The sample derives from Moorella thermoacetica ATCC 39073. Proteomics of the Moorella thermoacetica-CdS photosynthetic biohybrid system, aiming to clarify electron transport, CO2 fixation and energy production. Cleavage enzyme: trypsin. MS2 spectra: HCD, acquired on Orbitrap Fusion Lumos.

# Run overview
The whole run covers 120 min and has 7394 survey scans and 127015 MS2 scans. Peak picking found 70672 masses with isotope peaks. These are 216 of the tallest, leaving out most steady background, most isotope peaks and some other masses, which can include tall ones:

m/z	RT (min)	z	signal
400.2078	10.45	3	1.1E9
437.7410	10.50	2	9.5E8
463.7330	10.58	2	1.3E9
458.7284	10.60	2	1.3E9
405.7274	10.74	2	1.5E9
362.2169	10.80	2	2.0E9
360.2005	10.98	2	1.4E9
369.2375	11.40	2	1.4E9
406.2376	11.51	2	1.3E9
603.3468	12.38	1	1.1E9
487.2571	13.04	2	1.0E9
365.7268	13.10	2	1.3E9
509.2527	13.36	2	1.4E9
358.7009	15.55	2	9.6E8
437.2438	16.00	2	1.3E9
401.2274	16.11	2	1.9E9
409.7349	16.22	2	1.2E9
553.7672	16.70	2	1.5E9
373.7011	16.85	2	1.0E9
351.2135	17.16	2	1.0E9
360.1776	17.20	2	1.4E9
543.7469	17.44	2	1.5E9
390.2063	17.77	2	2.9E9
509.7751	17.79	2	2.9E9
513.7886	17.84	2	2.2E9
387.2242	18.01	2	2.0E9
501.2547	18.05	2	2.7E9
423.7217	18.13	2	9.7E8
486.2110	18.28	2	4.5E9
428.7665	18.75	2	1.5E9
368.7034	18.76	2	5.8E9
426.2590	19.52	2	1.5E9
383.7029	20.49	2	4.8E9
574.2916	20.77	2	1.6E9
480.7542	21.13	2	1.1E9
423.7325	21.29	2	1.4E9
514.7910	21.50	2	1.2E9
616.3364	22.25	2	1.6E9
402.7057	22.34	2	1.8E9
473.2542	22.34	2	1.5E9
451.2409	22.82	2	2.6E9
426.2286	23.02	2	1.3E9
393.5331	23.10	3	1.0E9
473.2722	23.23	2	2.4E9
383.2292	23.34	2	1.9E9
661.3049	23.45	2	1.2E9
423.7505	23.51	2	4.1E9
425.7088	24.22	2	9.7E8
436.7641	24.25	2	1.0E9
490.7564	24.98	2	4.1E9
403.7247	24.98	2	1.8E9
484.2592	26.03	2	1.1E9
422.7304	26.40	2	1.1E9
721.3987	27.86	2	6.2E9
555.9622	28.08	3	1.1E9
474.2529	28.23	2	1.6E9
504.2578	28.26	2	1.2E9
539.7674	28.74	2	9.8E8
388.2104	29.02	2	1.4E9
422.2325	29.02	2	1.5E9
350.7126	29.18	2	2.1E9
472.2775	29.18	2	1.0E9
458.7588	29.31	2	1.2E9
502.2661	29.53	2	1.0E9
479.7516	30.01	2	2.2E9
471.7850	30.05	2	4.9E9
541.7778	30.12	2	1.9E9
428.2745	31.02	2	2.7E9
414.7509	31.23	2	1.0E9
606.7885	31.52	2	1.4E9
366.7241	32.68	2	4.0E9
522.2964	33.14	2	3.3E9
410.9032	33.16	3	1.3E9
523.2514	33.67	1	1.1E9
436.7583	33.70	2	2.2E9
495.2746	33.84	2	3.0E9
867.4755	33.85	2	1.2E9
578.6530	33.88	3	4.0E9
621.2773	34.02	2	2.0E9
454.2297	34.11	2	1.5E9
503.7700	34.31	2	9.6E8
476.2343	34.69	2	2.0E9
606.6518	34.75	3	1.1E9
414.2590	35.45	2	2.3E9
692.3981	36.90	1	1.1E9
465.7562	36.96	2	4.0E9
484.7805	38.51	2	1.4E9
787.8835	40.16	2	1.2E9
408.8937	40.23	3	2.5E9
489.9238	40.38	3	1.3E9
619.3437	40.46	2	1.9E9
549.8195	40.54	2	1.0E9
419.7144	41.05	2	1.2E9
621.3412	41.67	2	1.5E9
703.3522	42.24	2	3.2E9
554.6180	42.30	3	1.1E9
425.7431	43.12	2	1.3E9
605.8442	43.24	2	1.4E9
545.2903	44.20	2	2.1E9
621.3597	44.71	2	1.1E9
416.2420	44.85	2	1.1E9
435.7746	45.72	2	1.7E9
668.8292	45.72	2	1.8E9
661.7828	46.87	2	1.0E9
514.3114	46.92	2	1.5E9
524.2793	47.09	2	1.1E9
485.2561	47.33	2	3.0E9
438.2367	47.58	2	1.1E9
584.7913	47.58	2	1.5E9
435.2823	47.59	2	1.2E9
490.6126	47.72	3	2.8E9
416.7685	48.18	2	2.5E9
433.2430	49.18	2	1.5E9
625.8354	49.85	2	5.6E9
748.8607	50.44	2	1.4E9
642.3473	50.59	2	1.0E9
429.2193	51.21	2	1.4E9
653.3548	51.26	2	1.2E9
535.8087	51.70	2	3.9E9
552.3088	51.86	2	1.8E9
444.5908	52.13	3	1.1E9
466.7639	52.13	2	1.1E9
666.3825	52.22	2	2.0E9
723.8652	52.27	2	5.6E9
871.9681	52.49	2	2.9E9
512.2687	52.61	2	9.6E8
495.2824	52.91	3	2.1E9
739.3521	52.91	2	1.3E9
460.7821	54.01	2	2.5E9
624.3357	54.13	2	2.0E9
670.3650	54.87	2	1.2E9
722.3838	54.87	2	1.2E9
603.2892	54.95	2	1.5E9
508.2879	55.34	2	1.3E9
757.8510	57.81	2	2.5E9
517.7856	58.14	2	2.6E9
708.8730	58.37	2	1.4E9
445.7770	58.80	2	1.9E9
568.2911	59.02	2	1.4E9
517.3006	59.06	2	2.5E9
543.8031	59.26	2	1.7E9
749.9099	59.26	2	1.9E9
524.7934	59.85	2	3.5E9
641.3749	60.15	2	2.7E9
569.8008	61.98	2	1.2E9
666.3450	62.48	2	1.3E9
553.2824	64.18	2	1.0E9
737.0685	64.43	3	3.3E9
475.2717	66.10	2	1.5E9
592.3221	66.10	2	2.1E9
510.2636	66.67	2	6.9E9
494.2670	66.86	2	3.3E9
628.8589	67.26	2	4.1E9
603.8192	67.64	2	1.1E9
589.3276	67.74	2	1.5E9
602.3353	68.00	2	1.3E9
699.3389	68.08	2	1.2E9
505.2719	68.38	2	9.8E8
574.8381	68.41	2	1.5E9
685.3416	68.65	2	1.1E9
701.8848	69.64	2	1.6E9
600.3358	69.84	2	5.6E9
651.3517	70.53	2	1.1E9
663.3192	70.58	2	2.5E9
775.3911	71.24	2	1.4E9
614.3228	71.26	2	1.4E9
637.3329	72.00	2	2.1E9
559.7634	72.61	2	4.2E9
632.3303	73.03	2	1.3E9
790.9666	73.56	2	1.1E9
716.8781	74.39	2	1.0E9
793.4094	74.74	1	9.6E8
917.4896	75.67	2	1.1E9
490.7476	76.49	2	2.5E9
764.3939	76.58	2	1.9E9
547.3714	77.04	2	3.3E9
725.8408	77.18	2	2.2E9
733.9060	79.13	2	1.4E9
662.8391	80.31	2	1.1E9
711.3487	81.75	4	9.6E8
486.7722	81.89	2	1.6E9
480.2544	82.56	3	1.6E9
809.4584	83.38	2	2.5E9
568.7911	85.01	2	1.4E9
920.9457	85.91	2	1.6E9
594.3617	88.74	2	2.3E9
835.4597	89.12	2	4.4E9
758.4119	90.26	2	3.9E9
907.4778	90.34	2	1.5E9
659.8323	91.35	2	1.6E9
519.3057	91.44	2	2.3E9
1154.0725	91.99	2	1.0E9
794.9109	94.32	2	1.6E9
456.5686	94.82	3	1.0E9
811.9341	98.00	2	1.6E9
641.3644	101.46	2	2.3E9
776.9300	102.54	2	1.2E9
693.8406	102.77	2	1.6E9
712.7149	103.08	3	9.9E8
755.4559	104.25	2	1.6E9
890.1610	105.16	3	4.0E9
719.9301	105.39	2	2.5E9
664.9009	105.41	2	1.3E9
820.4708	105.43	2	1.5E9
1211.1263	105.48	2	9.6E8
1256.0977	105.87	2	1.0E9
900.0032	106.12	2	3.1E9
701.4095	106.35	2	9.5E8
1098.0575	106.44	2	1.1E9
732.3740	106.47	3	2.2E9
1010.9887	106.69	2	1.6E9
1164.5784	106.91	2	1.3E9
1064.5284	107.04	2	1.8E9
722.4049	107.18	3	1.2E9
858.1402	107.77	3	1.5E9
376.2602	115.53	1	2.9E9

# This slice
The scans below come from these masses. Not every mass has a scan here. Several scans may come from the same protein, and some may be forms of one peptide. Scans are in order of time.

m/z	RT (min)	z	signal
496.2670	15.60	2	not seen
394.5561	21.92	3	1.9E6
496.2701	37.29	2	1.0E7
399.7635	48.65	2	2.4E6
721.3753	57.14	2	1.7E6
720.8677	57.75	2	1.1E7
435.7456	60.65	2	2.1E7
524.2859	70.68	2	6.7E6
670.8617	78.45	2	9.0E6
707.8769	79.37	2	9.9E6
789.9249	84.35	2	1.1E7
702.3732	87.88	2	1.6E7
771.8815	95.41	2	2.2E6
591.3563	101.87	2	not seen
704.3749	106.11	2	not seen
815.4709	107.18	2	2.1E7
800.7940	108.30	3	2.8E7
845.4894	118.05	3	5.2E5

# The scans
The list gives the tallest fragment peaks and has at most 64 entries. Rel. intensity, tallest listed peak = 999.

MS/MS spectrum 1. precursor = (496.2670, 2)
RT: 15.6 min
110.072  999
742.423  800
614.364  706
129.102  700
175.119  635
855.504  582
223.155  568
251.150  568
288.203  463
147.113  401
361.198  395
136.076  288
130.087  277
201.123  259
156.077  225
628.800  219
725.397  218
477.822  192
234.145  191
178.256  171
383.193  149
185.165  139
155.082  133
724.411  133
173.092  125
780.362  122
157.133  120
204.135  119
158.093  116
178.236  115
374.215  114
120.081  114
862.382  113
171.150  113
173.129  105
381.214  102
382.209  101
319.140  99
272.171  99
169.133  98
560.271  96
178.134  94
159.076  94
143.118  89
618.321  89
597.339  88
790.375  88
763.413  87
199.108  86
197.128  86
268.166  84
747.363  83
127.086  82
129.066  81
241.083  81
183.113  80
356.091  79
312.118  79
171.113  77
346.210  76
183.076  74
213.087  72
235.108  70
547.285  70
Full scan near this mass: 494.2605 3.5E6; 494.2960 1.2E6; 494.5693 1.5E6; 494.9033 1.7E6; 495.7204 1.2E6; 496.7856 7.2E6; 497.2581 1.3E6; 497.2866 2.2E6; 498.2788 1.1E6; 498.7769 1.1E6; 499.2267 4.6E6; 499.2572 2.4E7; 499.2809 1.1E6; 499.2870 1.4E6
Fragment matches: no ion series assigned
Peptide: no reliable match

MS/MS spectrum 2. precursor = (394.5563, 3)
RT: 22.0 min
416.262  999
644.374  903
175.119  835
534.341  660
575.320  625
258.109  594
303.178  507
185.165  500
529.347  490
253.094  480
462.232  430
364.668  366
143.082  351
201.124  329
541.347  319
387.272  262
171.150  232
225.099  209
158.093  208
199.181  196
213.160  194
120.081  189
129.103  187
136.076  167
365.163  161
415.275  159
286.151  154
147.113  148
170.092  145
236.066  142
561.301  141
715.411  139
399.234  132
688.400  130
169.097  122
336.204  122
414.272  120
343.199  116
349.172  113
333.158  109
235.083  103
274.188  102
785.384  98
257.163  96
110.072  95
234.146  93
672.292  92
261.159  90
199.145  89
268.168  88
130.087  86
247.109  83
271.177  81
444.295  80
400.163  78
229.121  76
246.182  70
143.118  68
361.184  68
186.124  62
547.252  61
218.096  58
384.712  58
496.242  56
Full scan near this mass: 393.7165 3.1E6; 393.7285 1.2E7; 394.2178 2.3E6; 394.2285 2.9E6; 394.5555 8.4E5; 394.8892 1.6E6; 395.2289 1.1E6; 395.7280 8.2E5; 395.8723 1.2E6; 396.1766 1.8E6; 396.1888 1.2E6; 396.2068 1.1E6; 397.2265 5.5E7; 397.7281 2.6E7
Fragment matches:
mz,ion
171.150,a2
129.103,y1-H2O
147.113,y1
349.172,y3
785.384,y7
110.072,immonium H
672.292,y6
199.145,b2
130.087,y1-NH3
Peptide: VVVVLGHESDK
Reliability: 0.65
From: Uncharacterized MobA-related protein-like protein (Moth_2003, Q2RGZ0), if the peptide is right

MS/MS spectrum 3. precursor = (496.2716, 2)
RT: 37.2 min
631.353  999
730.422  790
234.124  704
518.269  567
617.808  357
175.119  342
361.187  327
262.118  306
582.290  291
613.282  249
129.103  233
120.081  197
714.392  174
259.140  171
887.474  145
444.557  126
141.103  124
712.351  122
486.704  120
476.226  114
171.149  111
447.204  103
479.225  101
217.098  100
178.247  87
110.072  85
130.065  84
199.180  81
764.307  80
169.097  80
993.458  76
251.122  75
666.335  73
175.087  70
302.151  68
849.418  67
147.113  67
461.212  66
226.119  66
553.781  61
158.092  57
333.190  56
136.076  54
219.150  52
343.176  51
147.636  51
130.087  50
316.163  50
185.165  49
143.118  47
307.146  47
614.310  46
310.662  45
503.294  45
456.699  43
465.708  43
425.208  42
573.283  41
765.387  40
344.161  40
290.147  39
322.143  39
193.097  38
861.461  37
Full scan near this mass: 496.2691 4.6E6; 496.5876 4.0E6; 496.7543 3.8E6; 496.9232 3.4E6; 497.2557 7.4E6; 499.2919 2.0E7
Fragment matches:
mz,ion
631.353,y6
730.422,y7
234.124,a2
518.269,y5
175.119,y1
361.187,b3
262.118,b2
120.081,immonium F
251.122,y5-NH3++
158.092,y1-NH3
333.190,y3
343.176,b3-H2O
316.163,y3-NH3
344.161,b3-NH3
Peptide: NFVLGQTGR
Reliability: 0.99
From: Uncharacterized protein (Maut_01455, A0AAC9HHV2, Neomoorella thermoacetica)
Looks chimeric with: GVPAGLGSHVHWDR [z=3] - y2 290.147, y3 476.226, y4 613.282, y5 712.351, y6 849.418

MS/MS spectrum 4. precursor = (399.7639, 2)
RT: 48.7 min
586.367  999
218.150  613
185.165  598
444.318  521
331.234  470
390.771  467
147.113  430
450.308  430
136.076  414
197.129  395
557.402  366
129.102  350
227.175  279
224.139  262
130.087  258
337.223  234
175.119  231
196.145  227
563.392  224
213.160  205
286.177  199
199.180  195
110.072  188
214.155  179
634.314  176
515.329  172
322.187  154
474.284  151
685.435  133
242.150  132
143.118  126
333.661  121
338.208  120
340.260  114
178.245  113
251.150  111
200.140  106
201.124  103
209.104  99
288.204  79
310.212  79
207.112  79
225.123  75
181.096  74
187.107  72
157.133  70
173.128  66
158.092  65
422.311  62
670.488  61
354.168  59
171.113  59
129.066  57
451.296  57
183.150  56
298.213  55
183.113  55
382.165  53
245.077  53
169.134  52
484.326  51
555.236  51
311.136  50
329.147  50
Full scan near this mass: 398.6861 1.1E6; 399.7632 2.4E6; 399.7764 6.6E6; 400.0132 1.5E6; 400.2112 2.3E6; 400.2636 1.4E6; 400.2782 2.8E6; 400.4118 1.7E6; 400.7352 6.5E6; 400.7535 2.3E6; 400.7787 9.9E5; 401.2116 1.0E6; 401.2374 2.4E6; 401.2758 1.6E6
Fragment matches:
mz,ion
586.367,y6
185.165,a2
175.119,y1
213.160,b2
515.329,y5
685.435,y7
158.092,y1-NH3
Peptide: LVAGLLGR
Reliability: 0.95
From: Uncharacterized MobA-related protein-like protein (Moth_2003, Q2RGZ0)
Looks chimeric with: QLILLAK [z=2] - y1 147.113, y2 218.150, b2 242.150, y3 331.234, y4 444.318, y5 557.402, y6 670.488

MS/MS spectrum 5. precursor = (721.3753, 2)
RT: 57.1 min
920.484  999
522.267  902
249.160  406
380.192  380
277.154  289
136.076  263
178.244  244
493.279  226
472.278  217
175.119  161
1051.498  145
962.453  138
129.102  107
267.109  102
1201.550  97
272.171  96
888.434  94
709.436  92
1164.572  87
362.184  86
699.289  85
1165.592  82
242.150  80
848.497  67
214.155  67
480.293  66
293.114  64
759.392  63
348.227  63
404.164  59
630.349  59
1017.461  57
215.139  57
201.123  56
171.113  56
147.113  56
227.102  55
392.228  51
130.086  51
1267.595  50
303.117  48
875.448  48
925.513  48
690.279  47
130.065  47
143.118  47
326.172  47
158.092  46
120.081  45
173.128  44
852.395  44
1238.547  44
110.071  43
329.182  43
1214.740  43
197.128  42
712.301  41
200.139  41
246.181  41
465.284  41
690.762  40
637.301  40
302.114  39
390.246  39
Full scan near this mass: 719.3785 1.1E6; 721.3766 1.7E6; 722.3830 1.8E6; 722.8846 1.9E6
Fragment matches:
mz,ion
249.160,a2
380.192,y7++
277.154,b2
136.076,immonium Y
472.278,y4
1051.498,y9
129.102,y1-H2O
888.434,y8
1164.572,y10
759.392,y7
630.349,y6
147.113,y1
130.086,y1-NH3
326.172,PEV internal
246.181,y2
390.246,b3
Peptide: LYIYEEGTPEVK with an M+1 precursor
Reliability: 0.90
From: PIN domain-containing protein (Moth_2207, Q2RGE3)

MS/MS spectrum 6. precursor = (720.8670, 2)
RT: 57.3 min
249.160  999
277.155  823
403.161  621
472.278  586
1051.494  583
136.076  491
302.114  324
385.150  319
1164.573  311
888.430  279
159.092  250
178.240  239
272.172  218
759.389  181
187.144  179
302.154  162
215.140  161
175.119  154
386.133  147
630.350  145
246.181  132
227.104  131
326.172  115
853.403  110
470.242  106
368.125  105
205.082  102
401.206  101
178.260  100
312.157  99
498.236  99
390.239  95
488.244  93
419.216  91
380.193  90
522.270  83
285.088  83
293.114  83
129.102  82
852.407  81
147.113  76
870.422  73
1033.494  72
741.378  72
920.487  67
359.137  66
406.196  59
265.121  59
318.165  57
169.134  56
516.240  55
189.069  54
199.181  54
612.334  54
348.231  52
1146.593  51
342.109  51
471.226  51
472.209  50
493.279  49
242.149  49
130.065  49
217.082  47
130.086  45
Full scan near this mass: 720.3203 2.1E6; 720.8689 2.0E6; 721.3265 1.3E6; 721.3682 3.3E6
Fragment matches:
mz,ion
249.160,a2
277.155,b2
472.278,y4
1051.494,y9
136.076,immonium Y
1164.573,y10
888.430,y8
759.389,y7
630.350,y6
246.181,y2
227.104,PE internal
326.172,PEV internal
390.239,b3
380.193,y7++
293.114,YE internal
129.102,y1-H2O
147.113,y1
870.422,y8-H2O
1033.494,y9-H2O
741.378,y7-H2O
406.196,IYE internal
265.121,YE-CO internal
612.334,y6-H2O
130.086,y1-NH3
Peptide: LYIYEEGTPEVK
Reliability: 0.99
From: PIN domain-containing protein (Moth_2207, Q2RGE3)

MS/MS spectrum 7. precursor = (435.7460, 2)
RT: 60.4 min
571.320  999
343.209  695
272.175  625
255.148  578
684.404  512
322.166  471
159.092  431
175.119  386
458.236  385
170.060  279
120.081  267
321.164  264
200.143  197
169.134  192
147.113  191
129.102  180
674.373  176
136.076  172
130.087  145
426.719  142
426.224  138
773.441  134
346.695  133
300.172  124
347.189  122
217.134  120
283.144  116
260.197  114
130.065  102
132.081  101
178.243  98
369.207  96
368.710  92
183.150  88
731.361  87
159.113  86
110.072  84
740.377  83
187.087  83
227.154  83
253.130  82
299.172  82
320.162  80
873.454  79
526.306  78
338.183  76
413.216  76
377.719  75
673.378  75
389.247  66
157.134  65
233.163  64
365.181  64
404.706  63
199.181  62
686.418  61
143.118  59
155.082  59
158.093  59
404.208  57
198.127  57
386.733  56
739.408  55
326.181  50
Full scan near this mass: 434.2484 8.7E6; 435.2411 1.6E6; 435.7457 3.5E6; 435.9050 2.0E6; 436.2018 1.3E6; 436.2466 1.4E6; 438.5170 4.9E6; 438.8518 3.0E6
Fragment matches:
mz,ion
571.320,y5
343.209,y3
272.175,y2
255.148,y2-NH3
684.404,y6
159.092,immonium W
175.119,y1
458.236,y4
300.172,b2
158.093,y1-NH3
326.181,y3-NH3
Peptide: WLIDAPR
Reliability: 0.99
From: Uncharacterized protein (Moth_0353, Q2RLK2)

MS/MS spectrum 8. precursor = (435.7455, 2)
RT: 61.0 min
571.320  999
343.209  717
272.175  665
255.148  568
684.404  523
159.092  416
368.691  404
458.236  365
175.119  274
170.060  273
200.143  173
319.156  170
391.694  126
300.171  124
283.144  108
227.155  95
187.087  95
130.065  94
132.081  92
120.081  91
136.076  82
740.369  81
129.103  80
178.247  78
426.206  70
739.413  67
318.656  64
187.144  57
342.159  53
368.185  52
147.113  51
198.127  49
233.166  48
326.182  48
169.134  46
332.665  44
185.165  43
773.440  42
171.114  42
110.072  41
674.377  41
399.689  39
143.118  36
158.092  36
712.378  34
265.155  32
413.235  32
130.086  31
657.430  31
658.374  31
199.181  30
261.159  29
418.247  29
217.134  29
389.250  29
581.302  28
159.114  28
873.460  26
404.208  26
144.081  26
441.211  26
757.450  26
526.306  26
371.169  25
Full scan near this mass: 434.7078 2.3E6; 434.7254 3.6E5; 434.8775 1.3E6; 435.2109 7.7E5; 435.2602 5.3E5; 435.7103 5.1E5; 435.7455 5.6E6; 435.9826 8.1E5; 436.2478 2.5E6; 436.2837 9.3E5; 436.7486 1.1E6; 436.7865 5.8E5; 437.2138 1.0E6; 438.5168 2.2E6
The same precursor as scan 7. Shared peaks include scan 7's b2, y1, y2, y3, y4, y5 and y6.
Fragment matches:
mz,ion
571.320,y5
343.209,y3
272.175,y2
255.148,y2-NH3
684.404,y6
159.092,immonium W
458.236,y4
175.119,y1
300.171,b2
326.182,y3-NH3
158.092,y1-NH3
441.211,y4-NH3
Peptide: WLIDAPR
Reliability: 0.99
From: Uncharacterized protein (Moth_0353, Q2RLK2)

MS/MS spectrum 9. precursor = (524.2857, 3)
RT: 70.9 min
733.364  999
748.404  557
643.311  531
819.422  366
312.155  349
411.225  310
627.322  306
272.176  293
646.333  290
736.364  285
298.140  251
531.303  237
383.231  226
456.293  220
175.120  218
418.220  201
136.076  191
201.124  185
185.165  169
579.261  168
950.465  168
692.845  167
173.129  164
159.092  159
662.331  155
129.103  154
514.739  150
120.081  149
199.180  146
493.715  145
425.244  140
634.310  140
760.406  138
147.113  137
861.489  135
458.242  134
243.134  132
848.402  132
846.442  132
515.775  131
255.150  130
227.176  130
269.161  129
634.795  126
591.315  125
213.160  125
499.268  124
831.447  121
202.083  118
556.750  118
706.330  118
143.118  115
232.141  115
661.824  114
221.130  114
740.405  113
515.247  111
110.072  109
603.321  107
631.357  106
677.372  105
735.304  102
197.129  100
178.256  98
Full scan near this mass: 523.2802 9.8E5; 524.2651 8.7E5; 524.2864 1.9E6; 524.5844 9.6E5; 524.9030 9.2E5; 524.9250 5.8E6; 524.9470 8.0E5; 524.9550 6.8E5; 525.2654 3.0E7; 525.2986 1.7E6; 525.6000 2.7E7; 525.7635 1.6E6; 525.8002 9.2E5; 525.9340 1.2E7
Fragment matches:
mz,ion
627.322,b5
129.103,y1-H2O
760.406,y6
147.113,y1
499.268,b4
831.447,y7
740.405,b6
631.357,y5
Peptide: RLNDQLAEIIEEK
Reliability: 0.75
From: Uncharacterized protein (Maut_01455, A0AAC9HHV2, Neomoorella thermoacetica), if the peptide is right

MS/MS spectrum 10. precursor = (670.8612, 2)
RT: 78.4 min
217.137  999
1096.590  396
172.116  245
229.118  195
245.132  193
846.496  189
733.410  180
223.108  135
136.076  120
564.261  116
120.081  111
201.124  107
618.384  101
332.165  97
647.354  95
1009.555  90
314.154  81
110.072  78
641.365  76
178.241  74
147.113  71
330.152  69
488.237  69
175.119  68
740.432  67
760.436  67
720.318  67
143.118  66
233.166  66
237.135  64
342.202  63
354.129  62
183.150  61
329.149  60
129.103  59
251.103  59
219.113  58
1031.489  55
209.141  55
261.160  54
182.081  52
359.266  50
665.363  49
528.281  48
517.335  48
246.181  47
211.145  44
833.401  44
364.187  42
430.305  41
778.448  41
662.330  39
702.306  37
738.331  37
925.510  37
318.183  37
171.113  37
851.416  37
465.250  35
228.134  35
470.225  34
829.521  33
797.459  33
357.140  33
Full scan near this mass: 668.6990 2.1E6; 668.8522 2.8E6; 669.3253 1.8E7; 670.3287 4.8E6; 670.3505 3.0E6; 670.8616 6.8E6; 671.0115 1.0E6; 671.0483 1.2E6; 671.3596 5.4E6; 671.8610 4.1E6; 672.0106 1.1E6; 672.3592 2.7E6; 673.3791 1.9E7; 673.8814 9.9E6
Fragment matches:
mz,ion
217.137,a2
1096.590,y10
229.118,LD internal
245.132,b2
846.496,y8
733.410,y7
223.108,SY-CO internal
136.076,immonium Y
201.124,IS internal
618.384,y6
332.165,b3
1009.555,y9
314.154,b3-H2O
147.113,y1
129.103,y1-H2O
251.103,SY internal
359.266,y3
517.335,y5
246.181,y2
364.187,ISY internal
430.305,y4
Peptide: MISYLDTSALVK
Reliability: 0.99
From: PIN domain-containing protein (Moth_2207, Q2RGE3)
Looks chimeric with: RLEEIVGQEQAVQSILAK [z=3] - b4 528.281, b5 641.365, b6 740.432, y8 829.521, b8 925.510

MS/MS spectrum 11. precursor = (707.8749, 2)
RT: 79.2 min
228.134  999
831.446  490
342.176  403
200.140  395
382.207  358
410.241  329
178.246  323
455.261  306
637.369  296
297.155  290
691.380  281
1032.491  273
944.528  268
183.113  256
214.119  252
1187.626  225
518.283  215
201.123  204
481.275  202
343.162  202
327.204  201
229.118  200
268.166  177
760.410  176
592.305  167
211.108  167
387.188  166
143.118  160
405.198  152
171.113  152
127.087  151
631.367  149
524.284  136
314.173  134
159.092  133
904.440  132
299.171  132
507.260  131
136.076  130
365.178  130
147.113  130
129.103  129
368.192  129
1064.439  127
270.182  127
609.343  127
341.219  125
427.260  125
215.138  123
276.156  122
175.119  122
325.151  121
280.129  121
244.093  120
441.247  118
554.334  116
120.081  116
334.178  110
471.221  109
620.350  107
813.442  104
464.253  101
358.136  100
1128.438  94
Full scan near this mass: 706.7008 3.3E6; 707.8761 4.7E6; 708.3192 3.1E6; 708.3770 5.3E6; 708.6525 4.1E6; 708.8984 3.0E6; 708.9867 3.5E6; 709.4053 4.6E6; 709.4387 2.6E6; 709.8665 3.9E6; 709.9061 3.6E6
Fragment matches:
mz,ion
228.134,b2
831.446,y7
200.140,a2
944.528,y8
1187.626,y10
518.283,y4
343.162,b3
760.410,y6
211.108,b2-NH3
387.188,y3-H2O
405.198,y3
631.367,y5
314.173,LAE internal
147.113,y1
129.103,y1-H2O
276.156,y2
325.151,b3-H2O
471.221,b4
813.442,y7-H2O
464.253,y8-NH3++
358.136,NDQ internal
Peptide: LNDQLAEIIEEK
Reliability: 0.99
From: Uncharacterized protein (Maut_01455, A0AAC9HHV2, Neomoorella thermoacetica)

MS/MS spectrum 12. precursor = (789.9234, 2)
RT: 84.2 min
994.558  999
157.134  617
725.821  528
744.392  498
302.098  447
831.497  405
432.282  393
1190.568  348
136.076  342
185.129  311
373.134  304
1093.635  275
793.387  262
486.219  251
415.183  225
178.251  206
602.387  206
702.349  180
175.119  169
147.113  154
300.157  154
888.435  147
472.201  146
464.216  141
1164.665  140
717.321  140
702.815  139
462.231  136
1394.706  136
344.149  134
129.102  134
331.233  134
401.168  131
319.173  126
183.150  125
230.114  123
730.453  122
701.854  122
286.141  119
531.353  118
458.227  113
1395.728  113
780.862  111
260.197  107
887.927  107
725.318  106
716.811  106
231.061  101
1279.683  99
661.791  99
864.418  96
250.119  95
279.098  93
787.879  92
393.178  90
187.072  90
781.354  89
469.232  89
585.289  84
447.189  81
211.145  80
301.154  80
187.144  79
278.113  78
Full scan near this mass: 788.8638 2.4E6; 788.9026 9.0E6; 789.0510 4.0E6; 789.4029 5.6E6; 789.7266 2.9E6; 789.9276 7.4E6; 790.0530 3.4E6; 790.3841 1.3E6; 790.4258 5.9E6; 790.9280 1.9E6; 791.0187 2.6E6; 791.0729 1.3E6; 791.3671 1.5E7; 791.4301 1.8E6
Fragment matches:
mz,ion
994.558,y9
157.134,a2
302.098,DDA internal
831.497,y8
432.282,y4
136.076,immonium Y
185.129,b2
1093.635,y10
486.219,b5
415.183,b4
602.387,y6
147.113,y1
300.157,b3
464.216,YTQA internal
1164.665,y11
1394.706,y13
129.102,y1-H2O
331.233,y3
401.168,DDAV internal
230.114,TQ internal
730.453,y7
286.141,DAV internal
531.353,y5
458.227,a5
260.197,y2
231.061,DD internal
1279.683,y12
393.178,YTQ internal
187.072,DA internal
585.289,b6
301.154,TQA internal
Peptide: ALDDAVYTQAVTALK
Reliability: 0.99
From: PIN domain-containing protein (Moth_2207, Q2RGE3)

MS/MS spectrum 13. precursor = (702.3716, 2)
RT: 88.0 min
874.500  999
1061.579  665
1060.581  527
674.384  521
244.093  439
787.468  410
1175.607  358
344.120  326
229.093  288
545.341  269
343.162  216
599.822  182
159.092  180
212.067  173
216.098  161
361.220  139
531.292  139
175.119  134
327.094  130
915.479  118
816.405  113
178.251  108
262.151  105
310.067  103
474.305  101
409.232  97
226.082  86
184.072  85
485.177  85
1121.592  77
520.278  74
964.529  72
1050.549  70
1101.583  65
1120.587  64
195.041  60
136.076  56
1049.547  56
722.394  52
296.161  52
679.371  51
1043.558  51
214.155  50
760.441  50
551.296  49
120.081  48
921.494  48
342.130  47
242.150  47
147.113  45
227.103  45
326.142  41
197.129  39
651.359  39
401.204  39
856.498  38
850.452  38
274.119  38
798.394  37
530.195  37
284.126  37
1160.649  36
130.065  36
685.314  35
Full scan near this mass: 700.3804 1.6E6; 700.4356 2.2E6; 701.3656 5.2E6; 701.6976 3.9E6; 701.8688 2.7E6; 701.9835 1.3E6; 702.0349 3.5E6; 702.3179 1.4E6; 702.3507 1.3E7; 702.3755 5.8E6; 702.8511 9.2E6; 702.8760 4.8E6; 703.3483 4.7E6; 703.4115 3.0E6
Fragment matches:
mz,ion
1061.579,y9
244.093,b2
343.162,b3
159.092,immonium W
216.098,a2
531.292,y9++
226.082,b2-H2O
964.529,y8
760.441,y6
120.081,immonium F
147.113,y1
1160.649,y10
Peptide: NEVPGFSWQLVK
Reliability: 0.90
From: Uncharacterized protein (Moth_0353, Q2RLK2)
Looks chimeric with: NNDWSIEAIVSR [z=2] - y1 175.119, b2 229.093, y2 262.151, b3 344.120, y3 361.220, y4 474.305, y5 545.341, y6 674.384, y7 787.468, y8 874.500, y9 1060.581, y10 1175.607

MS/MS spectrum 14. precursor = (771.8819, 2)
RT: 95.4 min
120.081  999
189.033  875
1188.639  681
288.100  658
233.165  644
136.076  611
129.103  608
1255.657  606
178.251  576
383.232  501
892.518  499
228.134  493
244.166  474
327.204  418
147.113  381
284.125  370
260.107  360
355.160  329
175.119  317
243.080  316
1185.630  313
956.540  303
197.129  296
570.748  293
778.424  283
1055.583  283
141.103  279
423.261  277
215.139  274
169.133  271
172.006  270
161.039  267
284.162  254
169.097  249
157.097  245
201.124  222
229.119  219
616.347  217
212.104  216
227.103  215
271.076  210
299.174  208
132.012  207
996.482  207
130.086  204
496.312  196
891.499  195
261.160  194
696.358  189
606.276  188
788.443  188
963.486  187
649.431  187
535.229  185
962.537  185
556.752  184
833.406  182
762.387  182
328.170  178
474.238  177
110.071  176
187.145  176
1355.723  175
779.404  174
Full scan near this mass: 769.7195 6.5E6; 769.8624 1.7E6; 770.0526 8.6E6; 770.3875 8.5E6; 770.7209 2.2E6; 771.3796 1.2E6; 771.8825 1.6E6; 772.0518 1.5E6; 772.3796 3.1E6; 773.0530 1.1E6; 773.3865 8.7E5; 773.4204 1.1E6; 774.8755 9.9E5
Fragment matches: no ion series assigned
Peptide: no reliable match
A peptide near this m/z would explain some peaks: APADPEALYAALAGGR [z=2] - b2 169.097, y1 175.119, b4 355.160, y8 778.424, y9 891.499, y10 962.537, y12 1188.639

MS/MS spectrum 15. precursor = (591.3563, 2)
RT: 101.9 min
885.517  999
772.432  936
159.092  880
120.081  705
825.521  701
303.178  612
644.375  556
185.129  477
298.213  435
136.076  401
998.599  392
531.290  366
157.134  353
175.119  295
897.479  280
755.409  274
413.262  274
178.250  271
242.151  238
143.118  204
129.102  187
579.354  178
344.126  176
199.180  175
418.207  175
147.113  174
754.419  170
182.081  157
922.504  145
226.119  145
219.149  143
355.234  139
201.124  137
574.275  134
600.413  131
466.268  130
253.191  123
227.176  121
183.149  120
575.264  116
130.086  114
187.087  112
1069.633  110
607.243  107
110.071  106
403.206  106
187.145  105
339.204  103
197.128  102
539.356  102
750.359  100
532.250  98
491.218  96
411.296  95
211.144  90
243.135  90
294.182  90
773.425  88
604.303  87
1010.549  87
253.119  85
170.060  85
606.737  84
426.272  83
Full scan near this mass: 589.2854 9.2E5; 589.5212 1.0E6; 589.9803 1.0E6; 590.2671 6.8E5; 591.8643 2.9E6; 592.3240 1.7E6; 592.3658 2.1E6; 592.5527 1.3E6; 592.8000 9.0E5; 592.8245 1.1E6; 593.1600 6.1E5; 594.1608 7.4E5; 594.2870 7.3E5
Fragment matches:
mz,ion
159.092,immonium W
825.521,y7
413.262,y7++
143.118,a2
129.102,y1-H2O
147.113,y1
922.504,b8
600.413,y5
130.086,y1-NH3
Peptide: GLWPQILNLK
Reliability: 0.90
From: Uncharacterized MobA-related protein-like protein (Moth_2003, Q2RGZ0)

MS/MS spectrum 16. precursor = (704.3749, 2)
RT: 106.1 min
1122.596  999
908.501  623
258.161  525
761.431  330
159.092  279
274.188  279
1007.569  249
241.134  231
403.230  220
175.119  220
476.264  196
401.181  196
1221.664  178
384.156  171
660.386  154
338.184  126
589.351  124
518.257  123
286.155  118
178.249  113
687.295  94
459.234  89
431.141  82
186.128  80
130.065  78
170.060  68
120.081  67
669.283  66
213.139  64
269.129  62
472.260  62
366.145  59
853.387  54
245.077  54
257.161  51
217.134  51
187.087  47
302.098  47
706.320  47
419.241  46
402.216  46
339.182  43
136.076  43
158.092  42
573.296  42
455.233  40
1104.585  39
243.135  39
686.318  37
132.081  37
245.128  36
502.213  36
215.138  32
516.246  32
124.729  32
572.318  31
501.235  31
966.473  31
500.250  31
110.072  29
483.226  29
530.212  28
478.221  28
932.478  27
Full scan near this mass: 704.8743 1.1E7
Fragment matches:
mz,ion
1122.596,y10
908.501,y8
258.161,a2
761.431,y7
159.092,immonium W
1007.569,y9
175.119,y1
476.264,y4
401.181,b3
1221.664,y11
660.386,y6
589.351,y5
286.155,b2
459.234,y4-NH3
120.081,immonium F
472.260,a4
217.134,PF-CO internal
419.241,y3
402.216,y3-NH3
158.092,y1-NH3
1104.585,y10-H2O
245.128,PF internal
572.318,y5-NH3
500.250,b4
Peptide: WVDVFTAIGPFR
Reliability: 0.99
From: Uncharacterized protein (Moth_0353, Q2RLK2)

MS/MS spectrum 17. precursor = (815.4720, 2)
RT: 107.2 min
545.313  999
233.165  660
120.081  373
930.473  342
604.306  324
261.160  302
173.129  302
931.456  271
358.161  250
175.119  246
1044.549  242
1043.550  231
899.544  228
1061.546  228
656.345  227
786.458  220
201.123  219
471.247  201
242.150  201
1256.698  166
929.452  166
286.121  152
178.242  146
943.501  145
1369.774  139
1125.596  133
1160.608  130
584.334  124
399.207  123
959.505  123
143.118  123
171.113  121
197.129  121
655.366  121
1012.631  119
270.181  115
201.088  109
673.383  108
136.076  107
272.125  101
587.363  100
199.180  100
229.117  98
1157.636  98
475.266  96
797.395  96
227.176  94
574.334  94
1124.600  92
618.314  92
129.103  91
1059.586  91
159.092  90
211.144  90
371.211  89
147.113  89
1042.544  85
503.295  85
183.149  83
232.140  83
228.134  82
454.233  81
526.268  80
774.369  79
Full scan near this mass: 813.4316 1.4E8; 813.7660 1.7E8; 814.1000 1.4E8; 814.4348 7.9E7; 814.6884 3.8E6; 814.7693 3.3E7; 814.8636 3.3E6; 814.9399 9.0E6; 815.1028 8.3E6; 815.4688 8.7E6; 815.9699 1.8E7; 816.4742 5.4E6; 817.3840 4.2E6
Fragment matches:
mz,ion
545.313,y5
233.165,a2
120.081,immonium F
261.160,b2
358.161,LDE internal
899.544,y8
656.345,y6-NH3
786.458,y7
471.247,ILDE internal
1256.698,y11
286.121,PGM internal
1369.774,y12
399.207,PGML internal
1012.631,y9
673.383,y6
618.314,b5
129.103,y1-H2O
147.113,y1
Peptide: FILDELLLQPGMLK
Reliability: 0.99
From: Uncharacterized protein (Moth_0353, Q2RLK2)

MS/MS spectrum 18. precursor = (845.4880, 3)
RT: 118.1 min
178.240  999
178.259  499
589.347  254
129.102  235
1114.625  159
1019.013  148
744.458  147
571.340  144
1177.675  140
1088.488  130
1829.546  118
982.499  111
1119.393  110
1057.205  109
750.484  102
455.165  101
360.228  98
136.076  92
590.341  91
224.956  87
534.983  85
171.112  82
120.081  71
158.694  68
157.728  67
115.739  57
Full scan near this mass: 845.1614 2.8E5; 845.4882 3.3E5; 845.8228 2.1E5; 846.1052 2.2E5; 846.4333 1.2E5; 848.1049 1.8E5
Fragment matches: no ion series assigned
Peptide: not identified

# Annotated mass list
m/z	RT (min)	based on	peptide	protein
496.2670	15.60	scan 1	unknown	-
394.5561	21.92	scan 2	VVVVLGHESDK (uncertain)	Uncharacterized MobA-related protein-like protein (Q2RGZ0), if the peptide is right
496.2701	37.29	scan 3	NFVLGQTGR	Uncharacterized protein (A0AAC9HHV2)
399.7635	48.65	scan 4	LVAGLLGR	Uncharacterized MobA-related protein-like protein (Q2RGZ0)
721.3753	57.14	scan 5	LYIYEEGTPEVK with an M+1 precursor	PIN domain-containing protein (Q2RGE3)
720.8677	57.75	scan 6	LYIYEEGTPEVK	PIN domain-containing protein (Q2RGE3)
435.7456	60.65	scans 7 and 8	WLIDAPR	Uncharacterized protein (Q2RLK2)
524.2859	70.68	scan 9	RLNDQLAEIIEEK (uncertain)	Uncharacterized protein (A0AAC9HHV2), if the peptide is right
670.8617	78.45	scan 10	MISYLDTSALVK	PIN domain-containing protein (Q2RGE3)
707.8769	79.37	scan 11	LNDQLAEIIEEK	Uncharacterized protein (A0AAC9HHV2)
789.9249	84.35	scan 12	ALDDAVYTQAVTALK	PIN domain-containing protein (Q2RGE3)
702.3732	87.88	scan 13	NEVPGFSWQLVK	Uncharacterized protein (Q2RLK2)
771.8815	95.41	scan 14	unknown	-
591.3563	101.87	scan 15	GLWPQILNLK	Uncharacterized MobA-related protein-like protein (Q2RGZ0)
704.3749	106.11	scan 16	WVDVFTAIGPFR	Uncharacterized protein (Q2RLK2)
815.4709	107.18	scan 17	FILDELLLQPGMLK	Uncharacterized protein (Q2RLK2)
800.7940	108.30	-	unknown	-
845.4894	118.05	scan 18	unknown	-

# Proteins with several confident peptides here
- Scans 3 and 11: 2 peptides of Uncharacterized protein (Maut_01455, A0AAC9HHV2, Neomoorella thermoacetica). These scans cover residues 13-33 of its 69 residues. Scan 9 may belong here too.
- Scans 4 and 15: 2 peptides of Uncharacterized MobA-related protein-like protein (Moth_2003, Q2RGZ0). These scans cover residues 166-173 and 400-409 of its 455 residues. Scan 2 may belong here too.
- Scans 5, 6, 10 and 12: 3 peptides of PIN domain-containing protein (Moth_2207, Q2RGE3). These scans cover residues 1-24 and 55-69 of its 147 residues.
- Scans 7, 8, 13, 16 and 17: 4 peptides of Uncharacterized protein (Moth_0353, Q2RLK2). These scans cover residues 4-15, 46-57, 78-84 and 112-125 of its 131 residues.